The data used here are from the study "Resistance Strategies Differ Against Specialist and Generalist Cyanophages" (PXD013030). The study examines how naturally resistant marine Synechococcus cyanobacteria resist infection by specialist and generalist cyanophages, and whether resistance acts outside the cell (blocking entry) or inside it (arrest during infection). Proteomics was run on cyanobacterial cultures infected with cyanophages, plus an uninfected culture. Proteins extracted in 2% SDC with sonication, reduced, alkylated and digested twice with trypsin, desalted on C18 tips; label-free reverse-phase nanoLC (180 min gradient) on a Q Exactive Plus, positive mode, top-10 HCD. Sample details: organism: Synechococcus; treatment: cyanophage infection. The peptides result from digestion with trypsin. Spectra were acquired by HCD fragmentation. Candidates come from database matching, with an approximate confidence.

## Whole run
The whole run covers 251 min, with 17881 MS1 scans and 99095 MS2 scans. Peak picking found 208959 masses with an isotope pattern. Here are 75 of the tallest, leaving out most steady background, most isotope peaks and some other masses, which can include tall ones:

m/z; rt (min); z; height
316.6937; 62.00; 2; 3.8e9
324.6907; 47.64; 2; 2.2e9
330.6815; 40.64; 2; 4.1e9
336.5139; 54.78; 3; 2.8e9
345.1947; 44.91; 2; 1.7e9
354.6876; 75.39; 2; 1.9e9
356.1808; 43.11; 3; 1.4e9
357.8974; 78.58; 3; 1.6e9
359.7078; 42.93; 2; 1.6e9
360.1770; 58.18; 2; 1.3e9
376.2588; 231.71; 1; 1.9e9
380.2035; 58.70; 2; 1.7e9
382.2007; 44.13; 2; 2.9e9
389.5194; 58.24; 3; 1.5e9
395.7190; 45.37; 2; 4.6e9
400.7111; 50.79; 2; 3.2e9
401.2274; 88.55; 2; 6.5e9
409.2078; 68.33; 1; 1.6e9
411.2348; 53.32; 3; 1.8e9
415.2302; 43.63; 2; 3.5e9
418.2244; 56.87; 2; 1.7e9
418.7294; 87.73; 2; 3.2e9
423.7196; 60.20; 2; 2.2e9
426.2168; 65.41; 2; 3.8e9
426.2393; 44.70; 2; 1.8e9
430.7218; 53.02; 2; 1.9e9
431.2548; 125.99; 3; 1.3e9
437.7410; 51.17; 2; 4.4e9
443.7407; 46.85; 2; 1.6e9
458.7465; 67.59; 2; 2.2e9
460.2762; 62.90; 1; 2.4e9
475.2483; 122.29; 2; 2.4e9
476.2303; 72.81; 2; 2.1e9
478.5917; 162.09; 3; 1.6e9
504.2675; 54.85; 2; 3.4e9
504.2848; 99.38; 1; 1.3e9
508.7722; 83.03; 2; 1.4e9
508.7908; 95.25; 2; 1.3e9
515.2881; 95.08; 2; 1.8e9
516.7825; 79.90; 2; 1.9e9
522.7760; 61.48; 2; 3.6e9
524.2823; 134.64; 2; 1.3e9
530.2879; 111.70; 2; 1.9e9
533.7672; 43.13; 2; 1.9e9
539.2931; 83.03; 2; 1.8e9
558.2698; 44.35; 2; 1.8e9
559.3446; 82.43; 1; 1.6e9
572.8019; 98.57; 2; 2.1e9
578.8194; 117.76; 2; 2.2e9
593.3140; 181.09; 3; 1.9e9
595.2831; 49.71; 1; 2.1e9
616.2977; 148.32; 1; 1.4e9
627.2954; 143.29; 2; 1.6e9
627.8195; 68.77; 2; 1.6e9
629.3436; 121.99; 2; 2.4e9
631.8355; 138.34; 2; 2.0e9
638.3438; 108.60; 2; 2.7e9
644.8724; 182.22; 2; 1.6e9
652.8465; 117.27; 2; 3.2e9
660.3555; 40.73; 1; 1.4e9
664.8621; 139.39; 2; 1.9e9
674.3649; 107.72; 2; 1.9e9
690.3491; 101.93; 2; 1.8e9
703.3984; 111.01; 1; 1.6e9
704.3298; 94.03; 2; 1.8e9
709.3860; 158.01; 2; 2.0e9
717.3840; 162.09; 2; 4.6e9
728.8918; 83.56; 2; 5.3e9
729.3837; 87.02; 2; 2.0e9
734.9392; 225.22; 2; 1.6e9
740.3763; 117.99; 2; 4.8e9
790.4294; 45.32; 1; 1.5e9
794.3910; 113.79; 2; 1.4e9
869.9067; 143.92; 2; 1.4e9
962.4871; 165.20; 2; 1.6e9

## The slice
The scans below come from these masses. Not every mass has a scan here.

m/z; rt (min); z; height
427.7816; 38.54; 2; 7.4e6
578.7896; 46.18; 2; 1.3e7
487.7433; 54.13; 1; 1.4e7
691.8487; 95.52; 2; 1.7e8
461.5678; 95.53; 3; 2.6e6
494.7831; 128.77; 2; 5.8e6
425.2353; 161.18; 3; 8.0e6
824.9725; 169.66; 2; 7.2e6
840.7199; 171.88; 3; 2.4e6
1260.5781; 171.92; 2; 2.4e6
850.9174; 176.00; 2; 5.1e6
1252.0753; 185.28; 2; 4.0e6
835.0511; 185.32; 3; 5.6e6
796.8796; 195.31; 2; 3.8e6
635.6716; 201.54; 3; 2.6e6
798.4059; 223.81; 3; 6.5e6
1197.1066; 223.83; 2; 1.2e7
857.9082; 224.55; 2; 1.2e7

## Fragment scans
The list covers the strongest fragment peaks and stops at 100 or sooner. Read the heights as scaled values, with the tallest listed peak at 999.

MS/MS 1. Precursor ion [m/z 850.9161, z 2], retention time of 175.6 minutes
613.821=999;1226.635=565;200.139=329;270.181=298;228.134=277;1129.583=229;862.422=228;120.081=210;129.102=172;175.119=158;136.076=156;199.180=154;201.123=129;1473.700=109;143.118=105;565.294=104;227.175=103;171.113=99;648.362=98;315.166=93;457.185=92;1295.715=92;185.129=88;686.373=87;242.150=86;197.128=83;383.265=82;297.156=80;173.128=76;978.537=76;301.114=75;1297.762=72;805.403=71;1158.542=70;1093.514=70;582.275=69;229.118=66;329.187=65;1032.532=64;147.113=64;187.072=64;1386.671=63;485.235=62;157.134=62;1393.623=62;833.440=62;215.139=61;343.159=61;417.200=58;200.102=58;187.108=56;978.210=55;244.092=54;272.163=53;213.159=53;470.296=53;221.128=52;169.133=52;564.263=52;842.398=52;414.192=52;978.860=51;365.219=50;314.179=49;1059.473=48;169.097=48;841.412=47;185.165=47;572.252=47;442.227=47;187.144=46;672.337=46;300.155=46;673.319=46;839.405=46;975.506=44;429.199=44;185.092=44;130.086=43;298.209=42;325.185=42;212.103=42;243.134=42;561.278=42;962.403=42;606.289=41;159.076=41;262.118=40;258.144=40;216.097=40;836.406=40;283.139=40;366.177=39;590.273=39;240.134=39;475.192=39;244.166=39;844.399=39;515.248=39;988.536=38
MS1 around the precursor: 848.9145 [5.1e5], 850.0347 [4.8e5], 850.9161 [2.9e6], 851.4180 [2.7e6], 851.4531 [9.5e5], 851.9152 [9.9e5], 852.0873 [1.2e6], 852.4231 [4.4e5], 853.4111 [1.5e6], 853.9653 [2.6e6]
Matched peaks: 175.119: y1 | 561.278: y5 | 805.403: y7 | 862.422: y8 | 975.506: y9 | 1032.532: y10 | 1129.583: y11 | 565.294: y11++ | 1226.635: y12 | 613.821: y12++ | 1386.671: y13 | 1473.700: y14 | 228.134: b2 | 315.166: b3 | 475.192: b4 | 572.252: b5 | 839.405: b8 | 297.156: b3-H2O | 457.185: b4-H2O | 200.139: a2 | 842.398: precursor-NH3++ | 143.118: int GL-CO | 171.113: int GL | 173.128: int LS-CO | 201.123: int LS | 325.185: int PGLG | 365.219: int PPGL | 120.081: imm. F
Rank 1: [+57.0215]-GLSC[+57.0215]PPGLGPFTMGPR (70%)

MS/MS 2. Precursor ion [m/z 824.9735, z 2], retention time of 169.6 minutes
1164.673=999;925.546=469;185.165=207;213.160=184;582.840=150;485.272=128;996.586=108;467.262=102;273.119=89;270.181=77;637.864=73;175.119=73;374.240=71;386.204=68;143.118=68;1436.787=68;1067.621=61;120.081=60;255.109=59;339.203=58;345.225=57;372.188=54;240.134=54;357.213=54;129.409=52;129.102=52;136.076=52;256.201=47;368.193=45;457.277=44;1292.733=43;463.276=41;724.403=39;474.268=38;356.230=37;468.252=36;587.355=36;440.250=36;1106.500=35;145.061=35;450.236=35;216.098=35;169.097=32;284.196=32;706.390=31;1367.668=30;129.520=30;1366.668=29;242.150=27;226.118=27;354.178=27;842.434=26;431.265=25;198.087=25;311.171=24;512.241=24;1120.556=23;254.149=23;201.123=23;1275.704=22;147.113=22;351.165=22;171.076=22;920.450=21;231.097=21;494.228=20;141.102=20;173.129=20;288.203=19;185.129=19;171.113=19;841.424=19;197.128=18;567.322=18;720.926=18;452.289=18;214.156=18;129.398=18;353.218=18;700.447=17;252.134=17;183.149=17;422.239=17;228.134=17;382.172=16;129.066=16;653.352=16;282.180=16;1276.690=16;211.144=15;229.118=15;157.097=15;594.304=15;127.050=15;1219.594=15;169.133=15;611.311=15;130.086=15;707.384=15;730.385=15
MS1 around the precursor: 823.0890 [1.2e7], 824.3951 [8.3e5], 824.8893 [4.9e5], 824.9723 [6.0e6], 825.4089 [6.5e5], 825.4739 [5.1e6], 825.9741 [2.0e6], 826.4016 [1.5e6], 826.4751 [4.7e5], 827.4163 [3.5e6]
Matched peaks: 175.119: y1 | 288.203: y2 | 345.225: y3 | 474.268: y4 | 587.355: y5 | 925.546: y8 | 463.276: y8++ | 996.586: y9 | 1067.621: y10 | 1164.673: y11 | 582.840: y11++ | 1292.733: y12 | 1436.787: y14 | 213.160: b2 | 270.181: b3 | 357.213: b4 | 485.272: b5 | 724.403: b8 | 1275.704: y12-NH3 | 637.864: y12-H2O++ | 339.203: b4-H2O | 467.262: b5-H2O | 706.390: b8-H2O | 185.165: a2 | 457.277: a5 | 127.050: int GS-H2O | 129.102: int VG-CO | 141.102: int PA-CO | 143.118: int GL-CO | 145.061: int GS | 157.097: int VG | 169.097: int PA | 171.113: int GL | 198.087: int SQ-H2O | 214.156: int QL-CO | 216.098: int SQ | 226.118: int QP | 240.134: int PAA | 242.150: int QL | 255.109: int GSQ-H2O | 273.119: int GSQ | 368.193: int QPAA | 372.188: int VGSQ | 452.289: int PQLL
Rank 1: LVGSQPAAPQLLEGLR (99%)

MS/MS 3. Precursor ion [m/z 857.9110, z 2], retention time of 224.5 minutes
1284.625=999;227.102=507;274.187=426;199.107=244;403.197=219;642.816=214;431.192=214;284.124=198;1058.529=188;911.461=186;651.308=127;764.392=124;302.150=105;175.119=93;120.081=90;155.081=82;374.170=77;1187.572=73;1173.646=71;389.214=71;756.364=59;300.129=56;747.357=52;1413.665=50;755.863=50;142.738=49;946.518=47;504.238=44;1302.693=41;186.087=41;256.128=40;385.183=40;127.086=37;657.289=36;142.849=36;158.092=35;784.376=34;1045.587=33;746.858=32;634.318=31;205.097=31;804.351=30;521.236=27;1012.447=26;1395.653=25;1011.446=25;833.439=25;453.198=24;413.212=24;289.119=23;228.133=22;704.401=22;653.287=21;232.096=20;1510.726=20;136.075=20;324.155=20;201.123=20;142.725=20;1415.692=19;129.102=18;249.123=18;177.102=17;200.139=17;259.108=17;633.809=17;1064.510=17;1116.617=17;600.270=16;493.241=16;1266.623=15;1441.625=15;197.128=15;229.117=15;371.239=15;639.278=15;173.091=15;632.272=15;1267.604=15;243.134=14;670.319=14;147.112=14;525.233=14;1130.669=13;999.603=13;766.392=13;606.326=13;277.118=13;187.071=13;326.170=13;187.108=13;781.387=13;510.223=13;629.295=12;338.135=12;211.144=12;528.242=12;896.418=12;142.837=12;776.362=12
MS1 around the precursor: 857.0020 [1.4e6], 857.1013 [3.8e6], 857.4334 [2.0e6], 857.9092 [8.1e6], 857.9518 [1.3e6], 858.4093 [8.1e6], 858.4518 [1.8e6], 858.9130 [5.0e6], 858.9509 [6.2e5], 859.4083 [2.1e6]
Matched peaks: 175.119: y1 | 274.187: y2 | 389.214: y3 | 504.238: y4 | 651.308: y5 | 764.392: y6 | 911.461: y7 | 1058.529: y8 | 1187.572: y9 | 1284.625: y10 | 642.816: y10++ | 1413.665: y11 | 1510.726: y12 | 755.863: y12++ | 784.376: y13++ | 205.097: b2 | 302.150: b3 | 431.192: b4 | 528.242: b5 | 657.289: b6 | 804.351: b7 | 1064.510: b9 | 1441.625: b12 | 158.092: y1-NH3 | 1266.623: y10-H2O | 1267.604: y10-NH3 | 633.809: y10-H2O++ | 1395.653: y11-H2O | 746.858: y12-H2O++ | 639.278: b6-H2O | 177.102: a2 | 403.197: a4 | 629.295: a6 | 776.362: a7 | 127.086: int GP-CO | 155.081: int GP | 199.107: int PE-CO | 227.102: int PE | 249.123: int EF-CO | 259.108: int EF-H2O | 277.118: int EF | 284.124: int GPE | 324.155: int PEP | 374.170: int PEF | 453.198: int PEPE | 521.236: int PEFF | 600.270: int PEPEF | 781.387: int PEFFLF | 120.081: imm. F | 747.357: y12-H2O++ isotope | 756.364: y12++ isotope
Rank 1: FGPEPEFFLFDDVR (99%)

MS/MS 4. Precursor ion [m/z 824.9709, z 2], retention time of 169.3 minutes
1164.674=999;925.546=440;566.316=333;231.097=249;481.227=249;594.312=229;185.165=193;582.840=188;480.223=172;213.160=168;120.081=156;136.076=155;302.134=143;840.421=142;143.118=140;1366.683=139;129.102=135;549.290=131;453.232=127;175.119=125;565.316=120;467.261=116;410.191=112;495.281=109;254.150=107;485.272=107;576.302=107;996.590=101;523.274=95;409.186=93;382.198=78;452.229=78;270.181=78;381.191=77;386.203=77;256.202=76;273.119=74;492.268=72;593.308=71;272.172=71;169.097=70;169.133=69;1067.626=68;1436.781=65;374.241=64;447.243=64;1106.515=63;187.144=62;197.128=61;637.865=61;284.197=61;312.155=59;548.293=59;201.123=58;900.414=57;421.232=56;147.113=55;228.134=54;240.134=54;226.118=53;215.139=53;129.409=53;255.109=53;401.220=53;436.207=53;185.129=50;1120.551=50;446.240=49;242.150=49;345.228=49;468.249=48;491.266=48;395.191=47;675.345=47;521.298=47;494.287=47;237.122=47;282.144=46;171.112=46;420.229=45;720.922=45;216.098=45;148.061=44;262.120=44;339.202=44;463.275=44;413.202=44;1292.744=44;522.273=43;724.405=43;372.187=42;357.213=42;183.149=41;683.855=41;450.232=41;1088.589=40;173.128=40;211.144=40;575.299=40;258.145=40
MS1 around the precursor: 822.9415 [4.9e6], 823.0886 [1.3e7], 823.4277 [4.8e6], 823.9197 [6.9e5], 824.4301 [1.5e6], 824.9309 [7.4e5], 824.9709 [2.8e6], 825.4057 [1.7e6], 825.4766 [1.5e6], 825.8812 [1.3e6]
Same precursor as scan 2 and at about the same time. Shared peaks include scan 2's y3, y8, y8++, y9, y10, y11, y11++ and y14.
Matched peaks: 175.119: y1 | 345.228: y3 | 925.546: y8 | 463.275: y8++ | 996.590: y9 | 1067.626: y10 | 1164.674: y11 | 582.840: y11++ | 1436.781: y14 | 213.160: b2 | 270.181: b3 | 357.213: b4 | 485.272: b5 | 724.405: b8 | 637.865: y12-H2O++ | 339.202: b4-H2O | 467.261: b5-H2O | 468.249: b5-NH3 | 185.165: a2 | 240.134: int PAA | 255.109: int GSQ-H2O | 273.119: int GSQ | 372.187: int VGSQ
Rank 1: LVGSQPAAPQLLEGLR (99%)

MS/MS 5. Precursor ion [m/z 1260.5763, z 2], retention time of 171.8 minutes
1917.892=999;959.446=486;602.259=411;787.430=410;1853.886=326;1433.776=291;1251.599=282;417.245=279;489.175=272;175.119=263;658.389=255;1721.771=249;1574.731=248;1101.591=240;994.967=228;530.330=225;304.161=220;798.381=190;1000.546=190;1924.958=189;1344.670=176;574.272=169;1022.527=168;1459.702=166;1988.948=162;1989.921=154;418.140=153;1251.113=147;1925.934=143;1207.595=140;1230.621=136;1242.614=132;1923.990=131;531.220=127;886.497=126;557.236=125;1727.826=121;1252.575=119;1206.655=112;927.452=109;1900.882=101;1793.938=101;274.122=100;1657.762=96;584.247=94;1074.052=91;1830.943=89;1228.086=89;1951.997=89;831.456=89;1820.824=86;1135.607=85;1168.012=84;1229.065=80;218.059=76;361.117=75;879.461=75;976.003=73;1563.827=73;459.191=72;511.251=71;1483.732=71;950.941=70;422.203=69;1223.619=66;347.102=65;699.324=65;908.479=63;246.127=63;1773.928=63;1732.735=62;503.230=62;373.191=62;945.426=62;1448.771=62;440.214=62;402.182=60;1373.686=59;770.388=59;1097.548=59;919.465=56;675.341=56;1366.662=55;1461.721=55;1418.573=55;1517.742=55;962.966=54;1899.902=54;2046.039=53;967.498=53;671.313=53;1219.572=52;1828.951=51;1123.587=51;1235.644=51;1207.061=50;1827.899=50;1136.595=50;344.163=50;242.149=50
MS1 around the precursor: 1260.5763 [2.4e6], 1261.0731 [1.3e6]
Matched peaks: 175.119: y1 | 304.161: y2 | 417.245: y3 | 530.330: y4 | 658.389: y5 | 787.430: y6 | 886.497: y7 | 1000.546: y8 | 1101.591: y9 | 1230.621: y10 | 1344.670: y11 | 1459.702: y12 | 1574.731: y13 | 1721.771: y14 | 1820.824: y15 | 1917.892: y16 | 959.446: y16++ | 1988.948: y17 | 994.967: y17++ | 1168.012: y20++ | 242.149: b3 | 402.182: b4 | 531.220: b5 | 602.259: b6 | 699.324: b7 | 798.381: b8 | 945.426: b9 | 1418.573: b13 | 1732.735: b16 | 1657.762: y14-CH4SO | 1853.886: y16-CH4SO | 1899.902: y16-H2O | 1900.882: y16-NH3 | 927.452: y16-CH4SO++ | 950.941: y16-NH3++ | 962.966: y17-CH4SO++ | 584.247: b6-H2O | 503.230: a5 | 770.388: a8 | 218.059: int GC[+57.0215] | 344.163: int PVM[+15.9949] | 347.102: int GC[+57.0215]E | 361.117: int C[+57.0215]EA | 418.140: int AGC[+57.0215]E | 459.191: int PVM[+15.9949]D
Rank 1: LAGC[+57.0215]EAPVM[+15.9949]DDNETNVEQLLER as its M+1 isotope (99%)

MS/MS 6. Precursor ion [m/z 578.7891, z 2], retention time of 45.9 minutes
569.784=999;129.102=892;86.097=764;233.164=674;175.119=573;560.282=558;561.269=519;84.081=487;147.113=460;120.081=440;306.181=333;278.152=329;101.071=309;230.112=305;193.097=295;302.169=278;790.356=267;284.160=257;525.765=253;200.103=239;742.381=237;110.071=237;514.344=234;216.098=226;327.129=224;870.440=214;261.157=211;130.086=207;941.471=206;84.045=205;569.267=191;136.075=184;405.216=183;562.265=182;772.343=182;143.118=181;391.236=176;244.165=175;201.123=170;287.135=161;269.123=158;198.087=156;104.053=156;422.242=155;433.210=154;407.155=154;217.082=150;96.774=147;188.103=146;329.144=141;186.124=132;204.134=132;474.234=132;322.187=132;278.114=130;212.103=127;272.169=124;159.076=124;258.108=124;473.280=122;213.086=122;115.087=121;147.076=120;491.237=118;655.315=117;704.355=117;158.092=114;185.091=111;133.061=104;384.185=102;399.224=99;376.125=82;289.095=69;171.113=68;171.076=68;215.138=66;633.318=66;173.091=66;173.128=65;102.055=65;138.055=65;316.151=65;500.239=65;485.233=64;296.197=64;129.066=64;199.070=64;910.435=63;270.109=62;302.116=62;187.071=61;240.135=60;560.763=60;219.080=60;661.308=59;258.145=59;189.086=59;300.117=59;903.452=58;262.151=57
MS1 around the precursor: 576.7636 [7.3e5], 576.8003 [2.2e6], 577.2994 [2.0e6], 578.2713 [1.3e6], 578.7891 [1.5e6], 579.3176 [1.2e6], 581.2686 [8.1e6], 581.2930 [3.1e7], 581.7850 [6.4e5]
Matched peaks: 133.061: y1 | 230.112: y2 | 485.233: y5 | 742.381: y7 | 941.471: y10 | 216.098: b2 | 287.135: b3 | 870.440: b9 | 212.103: y2-H2O | 213.086: y2-NH3 | 198.087: b2-H2O | 199.070: b2-NH3 | 269.123: b3-H2O | 270.109: b3-NH3 | 327.129: b4-NH3 | 655.315: b7-NH3 | 910.435: b10-NH3 | 101.071: a1 | 188.103: a2 | 569.784: precursor-H2O++ | 200.103: int AGA | 84.045: imm. Q-NH3
Rank 1: QSAGATRPTGPN (99%)

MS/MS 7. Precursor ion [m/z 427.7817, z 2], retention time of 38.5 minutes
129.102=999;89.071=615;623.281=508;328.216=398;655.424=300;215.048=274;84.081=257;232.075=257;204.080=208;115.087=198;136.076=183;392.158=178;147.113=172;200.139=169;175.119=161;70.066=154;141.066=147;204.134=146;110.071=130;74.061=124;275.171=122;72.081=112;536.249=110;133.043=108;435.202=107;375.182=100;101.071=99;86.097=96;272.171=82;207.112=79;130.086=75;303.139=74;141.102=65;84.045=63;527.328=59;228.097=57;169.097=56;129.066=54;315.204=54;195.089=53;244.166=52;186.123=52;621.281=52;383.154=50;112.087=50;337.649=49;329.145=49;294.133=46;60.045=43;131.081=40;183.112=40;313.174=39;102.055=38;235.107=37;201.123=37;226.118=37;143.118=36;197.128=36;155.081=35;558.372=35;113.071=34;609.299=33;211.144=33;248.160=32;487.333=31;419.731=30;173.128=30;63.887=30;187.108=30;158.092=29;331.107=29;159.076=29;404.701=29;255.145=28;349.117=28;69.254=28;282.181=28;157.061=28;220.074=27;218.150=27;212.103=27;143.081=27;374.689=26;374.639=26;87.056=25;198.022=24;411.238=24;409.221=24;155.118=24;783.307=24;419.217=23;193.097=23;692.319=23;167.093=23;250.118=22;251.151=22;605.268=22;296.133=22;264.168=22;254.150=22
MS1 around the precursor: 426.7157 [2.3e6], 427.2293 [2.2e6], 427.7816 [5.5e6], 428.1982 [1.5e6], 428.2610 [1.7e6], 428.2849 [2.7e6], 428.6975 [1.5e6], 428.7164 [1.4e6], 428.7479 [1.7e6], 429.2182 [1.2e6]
Matched peaks: 147.113: y1 | 487.333: y4 | 558.372: y5 | 655.424: y6 | 328.216: y6++ | 200.139: b2 | 129.102: y1-H2O | 130.086: y1-NH3 | 183.112: b2-NH3 | 70.066: imm. P | 84.081: imm. K-NH3 | 86.097: imm. L/I | 112.087: imm. R-NH3
Rank 1: AKPAALRK (55%)

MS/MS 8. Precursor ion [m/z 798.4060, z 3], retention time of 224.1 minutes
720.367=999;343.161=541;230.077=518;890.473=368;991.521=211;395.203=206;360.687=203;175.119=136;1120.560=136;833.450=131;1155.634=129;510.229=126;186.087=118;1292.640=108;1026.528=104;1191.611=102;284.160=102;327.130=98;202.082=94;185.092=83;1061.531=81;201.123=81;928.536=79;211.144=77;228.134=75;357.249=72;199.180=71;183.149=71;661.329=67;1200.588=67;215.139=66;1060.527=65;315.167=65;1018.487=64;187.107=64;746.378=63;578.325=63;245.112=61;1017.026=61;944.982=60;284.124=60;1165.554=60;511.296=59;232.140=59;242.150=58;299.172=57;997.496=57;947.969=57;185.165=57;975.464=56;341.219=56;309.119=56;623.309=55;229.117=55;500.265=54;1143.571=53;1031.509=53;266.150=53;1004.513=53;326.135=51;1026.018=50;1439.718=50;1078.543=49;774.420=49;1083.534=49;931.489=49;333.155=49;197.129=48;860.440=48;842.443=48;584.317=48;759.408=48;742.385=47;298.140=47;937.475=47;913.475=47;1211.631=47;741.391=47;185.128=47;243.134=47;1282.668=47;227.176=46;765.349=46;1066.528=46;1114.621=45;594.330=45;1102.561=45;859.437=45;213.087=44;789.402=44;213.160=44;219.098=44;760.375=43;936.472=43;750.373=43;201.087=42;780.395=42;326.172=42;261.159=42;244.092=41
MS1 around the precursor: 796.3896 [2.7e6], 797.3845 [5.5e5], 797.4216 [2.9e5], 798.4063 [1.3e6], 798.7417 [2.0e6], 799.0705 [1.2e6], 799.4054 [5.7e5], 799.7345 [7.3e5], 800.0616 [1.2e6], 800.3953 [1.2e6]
Matched peaks: 175.119: y1 | 232.140: y2 | 395.203: y3 | 510.229: y4 | 623.309: y5 | 720.367: y6 | 360.687: y6++ | 833.450: y7 | 890.473: y8 | 991.521: y9 | 1120.560: y10 | 1292.640: y12 | 1439.718: y13 | 1026.018: y19++ | 230.077: b2 | 343.161: b3 | 1102.561: y10-H2O | 1017.026: y19-H2O++ | 326.135: b3-NH3 | 936.472: b9-H2O | 202.082: a2 | 315.167: a3 | 183.149: int IP-CO | 185.092: int PS | 185.165: int VL-CO | 187.107: int SV | 201.087: int AE | 201.123: int DI-CO | 211.144: int IP | 213.160: int VL | 228.134: int LN | 229.117: int DI | 266.150: int PSV-H2O | 284.160: int PSV | 326.172: int DIP | 937.475: b9-H2O isotope | 1026.528: y19++ isotope
Rank 1: NDIPSVLNTFTAETGLPIDYGR (99%)

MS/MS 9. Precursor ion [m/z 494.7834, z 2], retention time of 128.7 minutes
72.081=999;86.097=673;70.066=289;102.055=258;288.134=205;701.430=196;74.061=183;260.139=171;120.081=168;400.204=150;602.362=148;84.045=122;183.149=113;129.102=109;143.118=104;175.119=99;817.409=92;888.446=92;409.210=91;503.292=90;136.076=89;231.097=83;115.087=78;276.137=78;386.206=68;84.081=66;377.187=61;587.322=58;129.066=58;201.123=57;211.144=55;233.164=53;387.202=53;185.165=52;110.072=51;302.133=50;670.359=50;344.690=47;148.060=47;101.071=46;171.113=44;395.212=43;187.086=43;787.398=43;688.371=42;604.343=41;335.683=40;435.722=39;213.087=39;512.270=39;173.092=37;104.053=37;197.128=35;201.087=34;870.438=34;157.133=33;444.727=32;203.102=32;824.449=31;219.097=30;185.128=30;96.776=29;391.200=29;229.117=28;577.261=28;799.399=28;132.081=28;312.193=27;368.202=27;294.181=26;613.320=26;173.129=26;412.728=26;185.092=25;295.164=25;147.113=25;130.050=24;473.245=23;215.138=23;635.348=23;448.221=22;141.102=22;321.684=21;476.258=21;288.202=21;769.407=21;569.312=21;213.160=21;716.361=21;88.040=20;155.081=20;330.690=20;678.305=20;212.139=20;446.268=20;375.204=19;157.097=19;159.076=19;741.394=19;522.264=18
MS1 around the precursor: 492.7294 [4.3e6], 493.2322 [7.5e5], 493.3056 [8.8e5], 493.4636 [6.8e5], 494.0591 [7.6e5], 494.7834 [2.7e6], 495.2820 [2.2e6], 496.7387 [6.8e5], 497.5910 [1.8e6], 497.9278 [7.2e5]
Matched peaks: 175.119: y1 | 288.202: y2 | 446.268: y4 | 503.292: y5 | 602.362: y6 | 701.430: y7 | 288.134: b2 | 387.202: b3 | 74.061: a1 | 260.139: a2 | 72.081: imm. V | 86.097: imm. L/I
Rank 1: TWVVGSAIR (80%)

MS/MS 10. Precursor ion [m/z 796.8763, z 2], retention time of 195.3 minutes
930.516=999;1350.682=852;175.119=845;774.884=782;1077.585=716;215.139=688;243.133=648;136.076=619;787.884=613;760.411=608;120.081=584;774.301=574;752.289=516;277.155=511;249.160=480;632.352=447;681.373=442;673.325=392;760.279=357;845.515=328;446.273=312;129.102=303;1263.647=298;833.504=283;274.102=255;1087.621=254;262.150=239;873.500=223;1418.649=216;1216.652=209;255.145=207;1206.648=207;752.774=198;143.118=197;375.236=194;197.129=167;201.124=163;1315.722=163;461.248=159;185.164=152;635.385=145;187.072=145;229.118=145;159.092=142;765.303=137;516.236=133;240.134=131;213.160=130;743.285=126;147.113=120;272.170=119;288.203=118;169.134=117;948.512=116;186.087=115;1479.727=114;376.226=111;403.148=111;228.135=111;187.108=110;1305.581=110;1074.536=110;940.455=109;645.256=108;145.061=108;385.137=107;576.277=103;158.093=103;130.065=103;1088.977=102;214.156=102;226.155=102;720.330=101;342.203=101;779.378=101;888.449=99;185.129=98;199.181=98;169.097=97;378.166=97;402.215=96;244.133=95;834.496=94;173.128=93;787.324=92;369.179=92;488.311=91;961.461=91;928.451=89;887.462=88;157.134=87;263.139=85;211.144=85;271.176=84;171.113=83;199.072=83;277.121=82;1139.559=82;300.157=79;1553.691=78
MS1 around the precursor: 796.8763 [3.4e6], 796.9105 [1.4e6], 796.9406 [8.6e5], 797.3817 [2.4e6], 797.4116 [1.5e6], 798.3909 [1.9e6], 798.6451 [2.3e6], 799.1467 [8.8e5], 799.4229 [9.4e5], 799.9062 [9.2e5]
Matched peaks: none
Rank 1: no confident match

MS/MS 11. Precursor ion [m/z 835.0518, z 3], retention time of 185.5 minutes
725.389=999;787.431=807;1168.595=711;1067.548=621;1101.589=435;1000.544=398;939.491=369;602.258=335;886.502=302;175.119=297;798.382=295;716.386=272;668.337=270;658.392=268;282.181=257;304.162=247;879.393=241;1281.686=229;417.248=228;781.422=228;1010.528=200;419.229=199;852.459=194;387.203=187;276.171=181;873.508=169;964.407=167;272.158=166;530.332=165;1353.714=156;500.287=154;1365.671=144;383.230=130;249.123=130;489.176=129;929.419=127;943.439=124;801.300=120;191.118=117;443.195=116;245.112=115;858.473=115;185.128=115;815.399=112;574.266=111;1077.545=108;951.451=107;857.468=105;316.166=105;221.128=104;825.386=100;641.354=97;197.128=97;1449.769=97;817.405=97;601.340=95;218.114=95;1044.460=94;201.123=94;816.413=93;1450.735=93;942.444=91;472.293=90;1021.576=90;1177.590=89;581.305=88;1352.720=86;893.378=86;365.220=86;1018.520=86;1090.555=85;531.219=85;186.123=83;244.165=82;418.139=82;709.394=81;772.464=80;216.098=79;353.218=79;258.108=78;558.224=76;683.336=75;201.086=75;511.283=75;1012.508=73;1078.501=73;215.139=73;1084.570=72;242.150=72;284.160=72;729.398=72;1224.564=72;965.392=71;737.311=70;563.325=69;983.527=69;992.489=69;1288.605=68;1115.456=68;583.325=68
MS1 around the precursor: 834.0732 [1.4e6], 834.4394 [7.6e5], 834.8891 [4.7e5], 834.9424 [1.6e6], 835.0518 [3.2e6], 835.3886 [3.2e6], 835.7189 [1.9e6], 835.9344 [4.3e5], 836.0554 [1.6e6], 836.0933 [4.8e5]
Matched peaks: 175.119: y1 | 304.162: y2 | 417.248: y3 | 530.332: y4 | 658.392: y5 | 787.431: y6 | 886.502: y7 | 1000.544: y8 | 1101.589: y9 | 951.451: y16++ | 185.128: b2 | 242.150: b3 | 531.219: b5 | 602.258: b6 | 798.382: b8 | 929.419: b9 | 1044.460: b10 | 641.354: y5-NH3 | 983.527: y8-NH3 | 1084.570: y9-NH3 | 942.444: y16-H2O++ | 574.266: a6 | 418.139: int AGC[+57.0215]E | 443.195: int PVMD | 558.224: int PVMDD
Rank 1: LAGC[+57.0215]EAPVMDDNETNVEQLLER (99%)

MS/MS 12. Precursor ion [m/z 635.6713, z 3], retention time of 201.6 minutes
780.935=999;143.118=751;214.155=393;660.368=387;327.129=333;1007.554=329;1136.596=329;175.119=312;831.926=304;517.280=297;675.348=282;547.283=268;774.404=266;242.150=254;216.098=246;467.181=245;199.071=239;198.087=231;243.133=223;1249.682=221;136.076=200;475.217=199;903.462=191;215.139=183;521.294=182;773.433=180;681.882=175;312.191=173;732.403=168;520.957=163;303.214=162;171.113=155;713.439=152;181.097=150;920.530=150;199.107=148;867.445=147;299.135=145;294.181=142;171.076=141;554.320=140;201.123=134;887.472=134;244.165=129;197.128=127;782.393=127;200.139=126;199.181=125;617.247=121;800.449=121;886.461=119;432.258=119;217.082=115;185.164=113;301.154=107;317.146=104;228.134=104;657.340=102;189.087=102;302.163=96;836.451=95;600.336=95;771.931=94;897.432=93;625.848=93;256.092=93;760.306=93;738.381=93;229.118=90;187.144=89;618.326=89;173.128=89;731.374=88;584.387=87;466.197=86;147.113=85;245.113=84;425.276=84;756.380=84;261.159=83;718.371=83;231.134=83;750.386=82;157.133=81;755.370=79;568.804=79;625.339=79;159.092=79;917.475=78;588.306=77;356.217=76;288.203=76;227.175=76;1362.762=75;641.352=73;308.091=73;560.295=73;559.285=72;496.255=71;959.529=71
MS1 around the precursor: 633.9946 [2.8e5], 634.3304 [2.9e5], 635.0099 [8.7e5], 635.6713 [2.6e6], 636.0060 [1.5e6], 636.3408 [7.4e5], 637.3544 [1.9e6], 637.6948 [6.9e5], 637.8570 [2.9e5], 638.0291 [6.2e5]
Matched peaks: 175.119: y1 | 303.214: y2 | 432.258: y3 | 547.283: y4 | 660.368: y5 | 920.530: y7 | 1007.554: y8 | 1136.596: y9 | 568.804: y9++ | 1249.682: y10 | 625.339: y10++ | 1362.762: y11 | 681.882: y11++ | 732.403: y12++ | 780.935: y13++ | 917.475: y16++ | 216.098: b3 | 771.931: y13-H2O++ | 836.451: y14-H2O++ | 198.087: b3-H2O | 327.129: b4-H2O | 294.181: int PTL-H2O | 312.191: int PTL | 356.217: int LLE | 425.276: int PTLL | 554.320: int PTLLE | 641.352: int PTLLES
Rank 1: AGSEPTLLESFLIDEKR (99%)

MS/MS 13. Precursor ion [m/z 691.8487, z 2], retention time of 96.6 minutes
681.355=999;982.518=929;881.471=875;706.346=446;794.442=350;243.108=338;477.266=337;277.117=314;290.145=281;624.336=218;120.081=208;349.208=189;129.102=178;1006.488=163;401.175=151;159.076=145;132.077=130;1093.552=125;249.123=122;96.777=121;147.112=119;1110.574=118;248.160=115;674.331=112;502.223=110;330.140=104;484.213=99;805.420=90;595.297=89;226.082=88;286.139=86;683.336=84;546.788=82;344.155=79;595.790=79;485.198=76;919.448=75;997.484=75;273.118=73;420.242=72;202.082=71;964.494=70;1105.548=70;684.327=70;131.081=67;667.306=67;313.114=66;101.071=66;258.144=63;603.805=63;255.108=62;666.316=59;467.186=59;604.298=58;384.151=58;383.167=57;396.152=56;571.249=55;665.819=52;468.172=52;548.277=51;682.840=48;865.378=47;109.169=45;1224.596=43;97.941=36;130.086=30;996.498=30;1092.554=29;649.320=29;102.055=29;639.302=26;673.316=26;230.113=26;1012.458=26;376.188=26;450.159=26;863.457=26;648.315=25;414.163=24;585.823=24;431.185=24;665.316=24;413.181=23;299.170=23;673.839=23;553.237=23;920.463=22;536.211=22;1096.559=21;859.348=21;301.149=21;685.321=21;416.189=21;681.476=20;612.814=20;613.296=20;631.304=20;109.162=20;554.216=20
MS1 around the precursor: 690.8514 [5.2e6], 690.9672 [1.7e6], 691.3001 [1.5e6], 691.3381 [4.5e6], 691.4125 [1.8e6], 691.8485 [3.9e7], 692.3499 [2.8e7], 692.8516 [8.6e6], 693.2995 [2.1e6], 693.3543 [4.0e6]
Matched peaks: 147.112: y1 | 248.160: y2 | 349.208: y3 | 420.242: y4 | 477.266: y5 | 624.336: y6 | 681.355: y7 | 794.442: y8 | 881.471: y9 | 982.518: y10 | 1110.574: y11 | 612.814: y12++ | 159.076: b2 | 273.118: b3 | 401.175: b4 | 502.223: b5 | 129.102: y1-H2O | 130.086: y1-NH3 | 863.457: y9-H2O | 1093.552: y11-NH3 | 546.788: y11-H2O++ | 603.805: y12-H2O++ | 604.298: y12-NH3++ | 255.108: b3-H2O | 383.167: b4-H2O | 384.151: b4-NH3 | 484.213: b5-H2O | 485.198: b5-NH3 | 571.249: b6-H2O | 684.327: b7-H2O | 685.321: b7-NH3 | 131.081: a2 | 682.840: precursor-H2O++ | 683.336: precursor-NH3++ | 202.082: int SN | 230.113: int QT | 243.108: int NQ | 258.144: int SLG | 330.140: int SNQ | 344.155: int NQT | 431.185: int SNQT | 101.071: imm. Q | 120.081: imm. F
Rank 1: ASNQTSLGFGATTK (99%)

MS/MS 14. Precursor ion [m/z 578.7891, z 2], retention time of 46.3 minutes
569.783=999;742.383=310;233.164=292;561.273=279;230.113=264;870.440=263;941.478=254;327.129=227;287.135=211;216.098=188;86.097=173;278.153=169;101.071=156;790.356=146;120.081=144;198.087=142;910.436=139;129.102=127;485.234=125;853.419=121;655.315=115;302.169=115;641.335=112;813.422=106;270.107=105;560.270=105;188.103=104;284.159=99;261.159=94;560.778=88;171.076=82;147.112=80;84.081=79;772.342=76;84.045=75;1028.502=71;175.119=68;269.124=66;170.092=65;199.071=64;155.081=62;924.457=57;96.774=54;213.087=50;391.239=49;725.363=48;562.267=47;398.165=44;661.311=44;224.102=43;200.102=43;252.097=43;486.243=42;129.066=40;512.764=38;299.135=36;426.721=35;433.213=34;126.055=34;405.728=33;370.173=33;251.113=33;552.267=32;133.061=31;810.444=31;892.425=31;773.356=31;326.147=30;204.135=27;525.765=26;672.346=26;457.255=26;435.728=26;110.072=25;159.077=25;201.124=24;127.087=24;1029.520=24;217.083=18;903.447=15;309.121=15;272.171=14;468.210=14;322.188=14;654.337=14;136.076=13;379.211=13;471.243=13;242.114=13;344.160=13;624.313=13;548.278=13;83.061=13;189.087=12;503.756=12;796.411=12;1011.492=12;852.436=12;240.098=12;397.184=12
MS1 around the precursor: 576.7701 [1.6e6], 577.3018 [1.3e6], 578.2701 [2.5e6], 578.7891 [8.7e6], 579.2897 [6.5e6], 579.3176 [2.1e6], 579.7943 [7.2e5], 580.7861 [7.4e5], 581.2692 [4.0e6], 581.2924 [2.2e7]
Same precursor as scan 6 and at about the same time. The peaks in common include scan 6's b2, b3, b9, y1, y2, y5, y7 and y10.
Matched peaks: 133.061: y1 | 230.113: y2 | 485.234: y5 | 641.335: y6 | 742.383: y7 | 813.422: y8 | 941.478: y10 | 471.243: y10++ | 1028.502: y11 | 216.098: b2 | 287.135: b3 | 344.160: b4 | 672.346: b7 | 870.440: b9 | 435.728: b9++ | 512.764: b11++ | 213.087: y2-NH3 | 370.173: y4-H2O | 468.210: y5-NH3 | 624.313: y6-NH3 | 725.363: y7-NH3 | 924.457: y10-NH3 | 1011.492: y11-NH3 | 198.087: b2-H2O | 199.071: b2-NH3 | 269.124: b3-H2O | 270.107: b3-NH3 | 326.147: b4-H2O | 327.129: b4-NH3 | 397.184: b5-H2O | 398.165: b5-NH3 | 654.337: b7-H2O | 655.315: b7-NH3 | 852.436: b9-H2O | 853.419: b9-NH3 | 426.721: b9-H2O++ | 910.436: b10-NH3 | 503.756: b11-H2O++ | 101.071: a1 | 188.103: a2 | 569.783: precursor-H2O++ | 127.087: int GP-CO | 129.066: int AG | 155.081: int GP | 159.077: int SA | 200.102: int AGA | 84.045: imm. Q-NH3
Rank 1: QSAGATRPTGPN (99%)

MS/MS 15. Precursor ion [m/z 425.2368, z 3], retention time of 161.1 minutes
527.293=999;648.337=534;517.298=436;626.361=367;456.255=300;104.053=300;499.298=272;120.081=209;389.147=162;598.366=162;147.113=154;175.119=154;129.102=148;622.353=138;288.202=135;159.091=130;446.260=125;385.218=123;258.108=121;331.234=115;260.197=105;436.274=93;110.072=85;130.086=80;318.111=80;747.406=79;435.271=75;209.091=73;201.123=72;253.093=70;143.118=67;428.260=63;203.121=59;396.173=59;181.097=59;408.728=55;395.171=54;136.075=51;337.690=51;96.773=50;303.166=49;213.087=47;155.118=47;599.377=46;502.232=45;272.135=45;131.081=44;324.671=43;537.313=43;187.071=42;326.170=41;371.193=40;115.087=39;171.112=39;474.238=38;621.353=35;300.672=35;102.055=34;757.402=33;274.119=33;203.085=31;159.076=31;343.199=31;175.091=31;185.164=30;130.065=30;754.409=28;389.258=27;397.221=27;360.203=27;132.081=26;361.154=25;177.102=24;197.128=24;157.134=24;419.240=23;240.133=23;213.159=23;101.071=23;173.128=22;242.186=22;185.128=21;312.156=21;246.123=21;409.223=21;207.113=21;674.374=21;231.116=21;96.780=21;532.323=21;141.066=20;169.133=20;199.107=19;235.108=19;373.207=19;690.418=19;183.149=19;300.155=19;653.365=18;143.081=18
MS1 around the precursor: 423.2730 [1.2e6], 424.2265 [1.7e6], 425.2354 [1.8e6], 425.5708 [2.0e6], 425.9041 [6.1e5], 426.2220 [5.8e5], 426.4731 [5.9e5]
Matched peaks: 147.113: y1 | 260.197: y2 | 331.234: y3 | 446.260: y4 | 517.298: y5 | 648.337: y6 | 324.671: y6++ | 747.406: y7 | 272.135: b2 | 385.218: b3 | 456.255: b4 | 527.293: b5 | 626.361: b6 | 757.402: b7 | 129.102: y1-H2O | 130.086: y1-NH3 | 242.186: y2-H2O | 428.260: a4 | 499.298: a5 | 598.366: a6 | 115.087: int AA-CO | 143.081: int AA | 143.118: int AV-CO | 157.134: int LA-CO | 159.076: int AD-CO | 171.112: int AV | 175.091: int MA-CO | 185.128: int LA | 187.071: int AD | 203.085: int MA | 203.121: int VM-CO | 231.116: int VM | 258.108: int ADA | 300.155: int DLA | 318.111: int MAD | 371.193: int DLAA | 389.147: int MADA | 104.053: imm. M
Rank 1: RDLAAVMADALK (99%)

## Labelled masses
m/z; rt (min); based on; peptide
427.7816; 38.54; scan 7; AKPAALRK (uncertain)
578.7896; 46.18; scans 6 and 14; QSAGATRPTGPN
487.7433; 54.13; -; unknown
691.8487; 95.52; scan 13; ASNQTSLGFGATTK
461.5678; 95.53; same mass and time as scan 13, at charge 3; ASNQTSLGFGATTK
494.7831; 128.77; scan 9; TWVVGSAIR (uncertain)
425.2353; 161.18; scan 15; RDLAAVMADALK
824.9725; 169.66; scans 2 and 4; LVGSQPAAPQLLEGLR
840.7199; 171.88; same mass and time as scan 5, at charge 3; LAGC[+57.0215]EAPVM[+15.9949]DDNETNVEQLLER as its M+1 isotope
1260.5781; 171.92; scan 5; LAGC[+57.0215]EAPVM[+15.9949]DDNETNVEQLLER as its M+1 isotope
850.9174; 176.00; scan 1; [+57.0215]-GLSC[+57.0215]PPGLGPFTMGPR (uncertain)
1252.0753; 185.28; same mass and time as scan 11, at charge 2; LAGC[+57.0215]EAPVMDDNETNVEQLLER
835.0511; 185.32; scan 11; LAGC[+57.0215]EAPVMDDNETNVEQLLER
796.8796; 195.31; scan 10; unknown
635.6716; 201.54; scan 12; AGSEPTLLESFLIDEKR
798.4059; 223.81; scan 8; NDIPSVLNTFTAETGLPIDYGR
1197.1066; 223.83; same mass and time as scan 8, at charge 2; NDIPSVLNTFTAETGLPIDYGR
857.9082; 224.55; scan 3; FGPEPEFFLFDDVR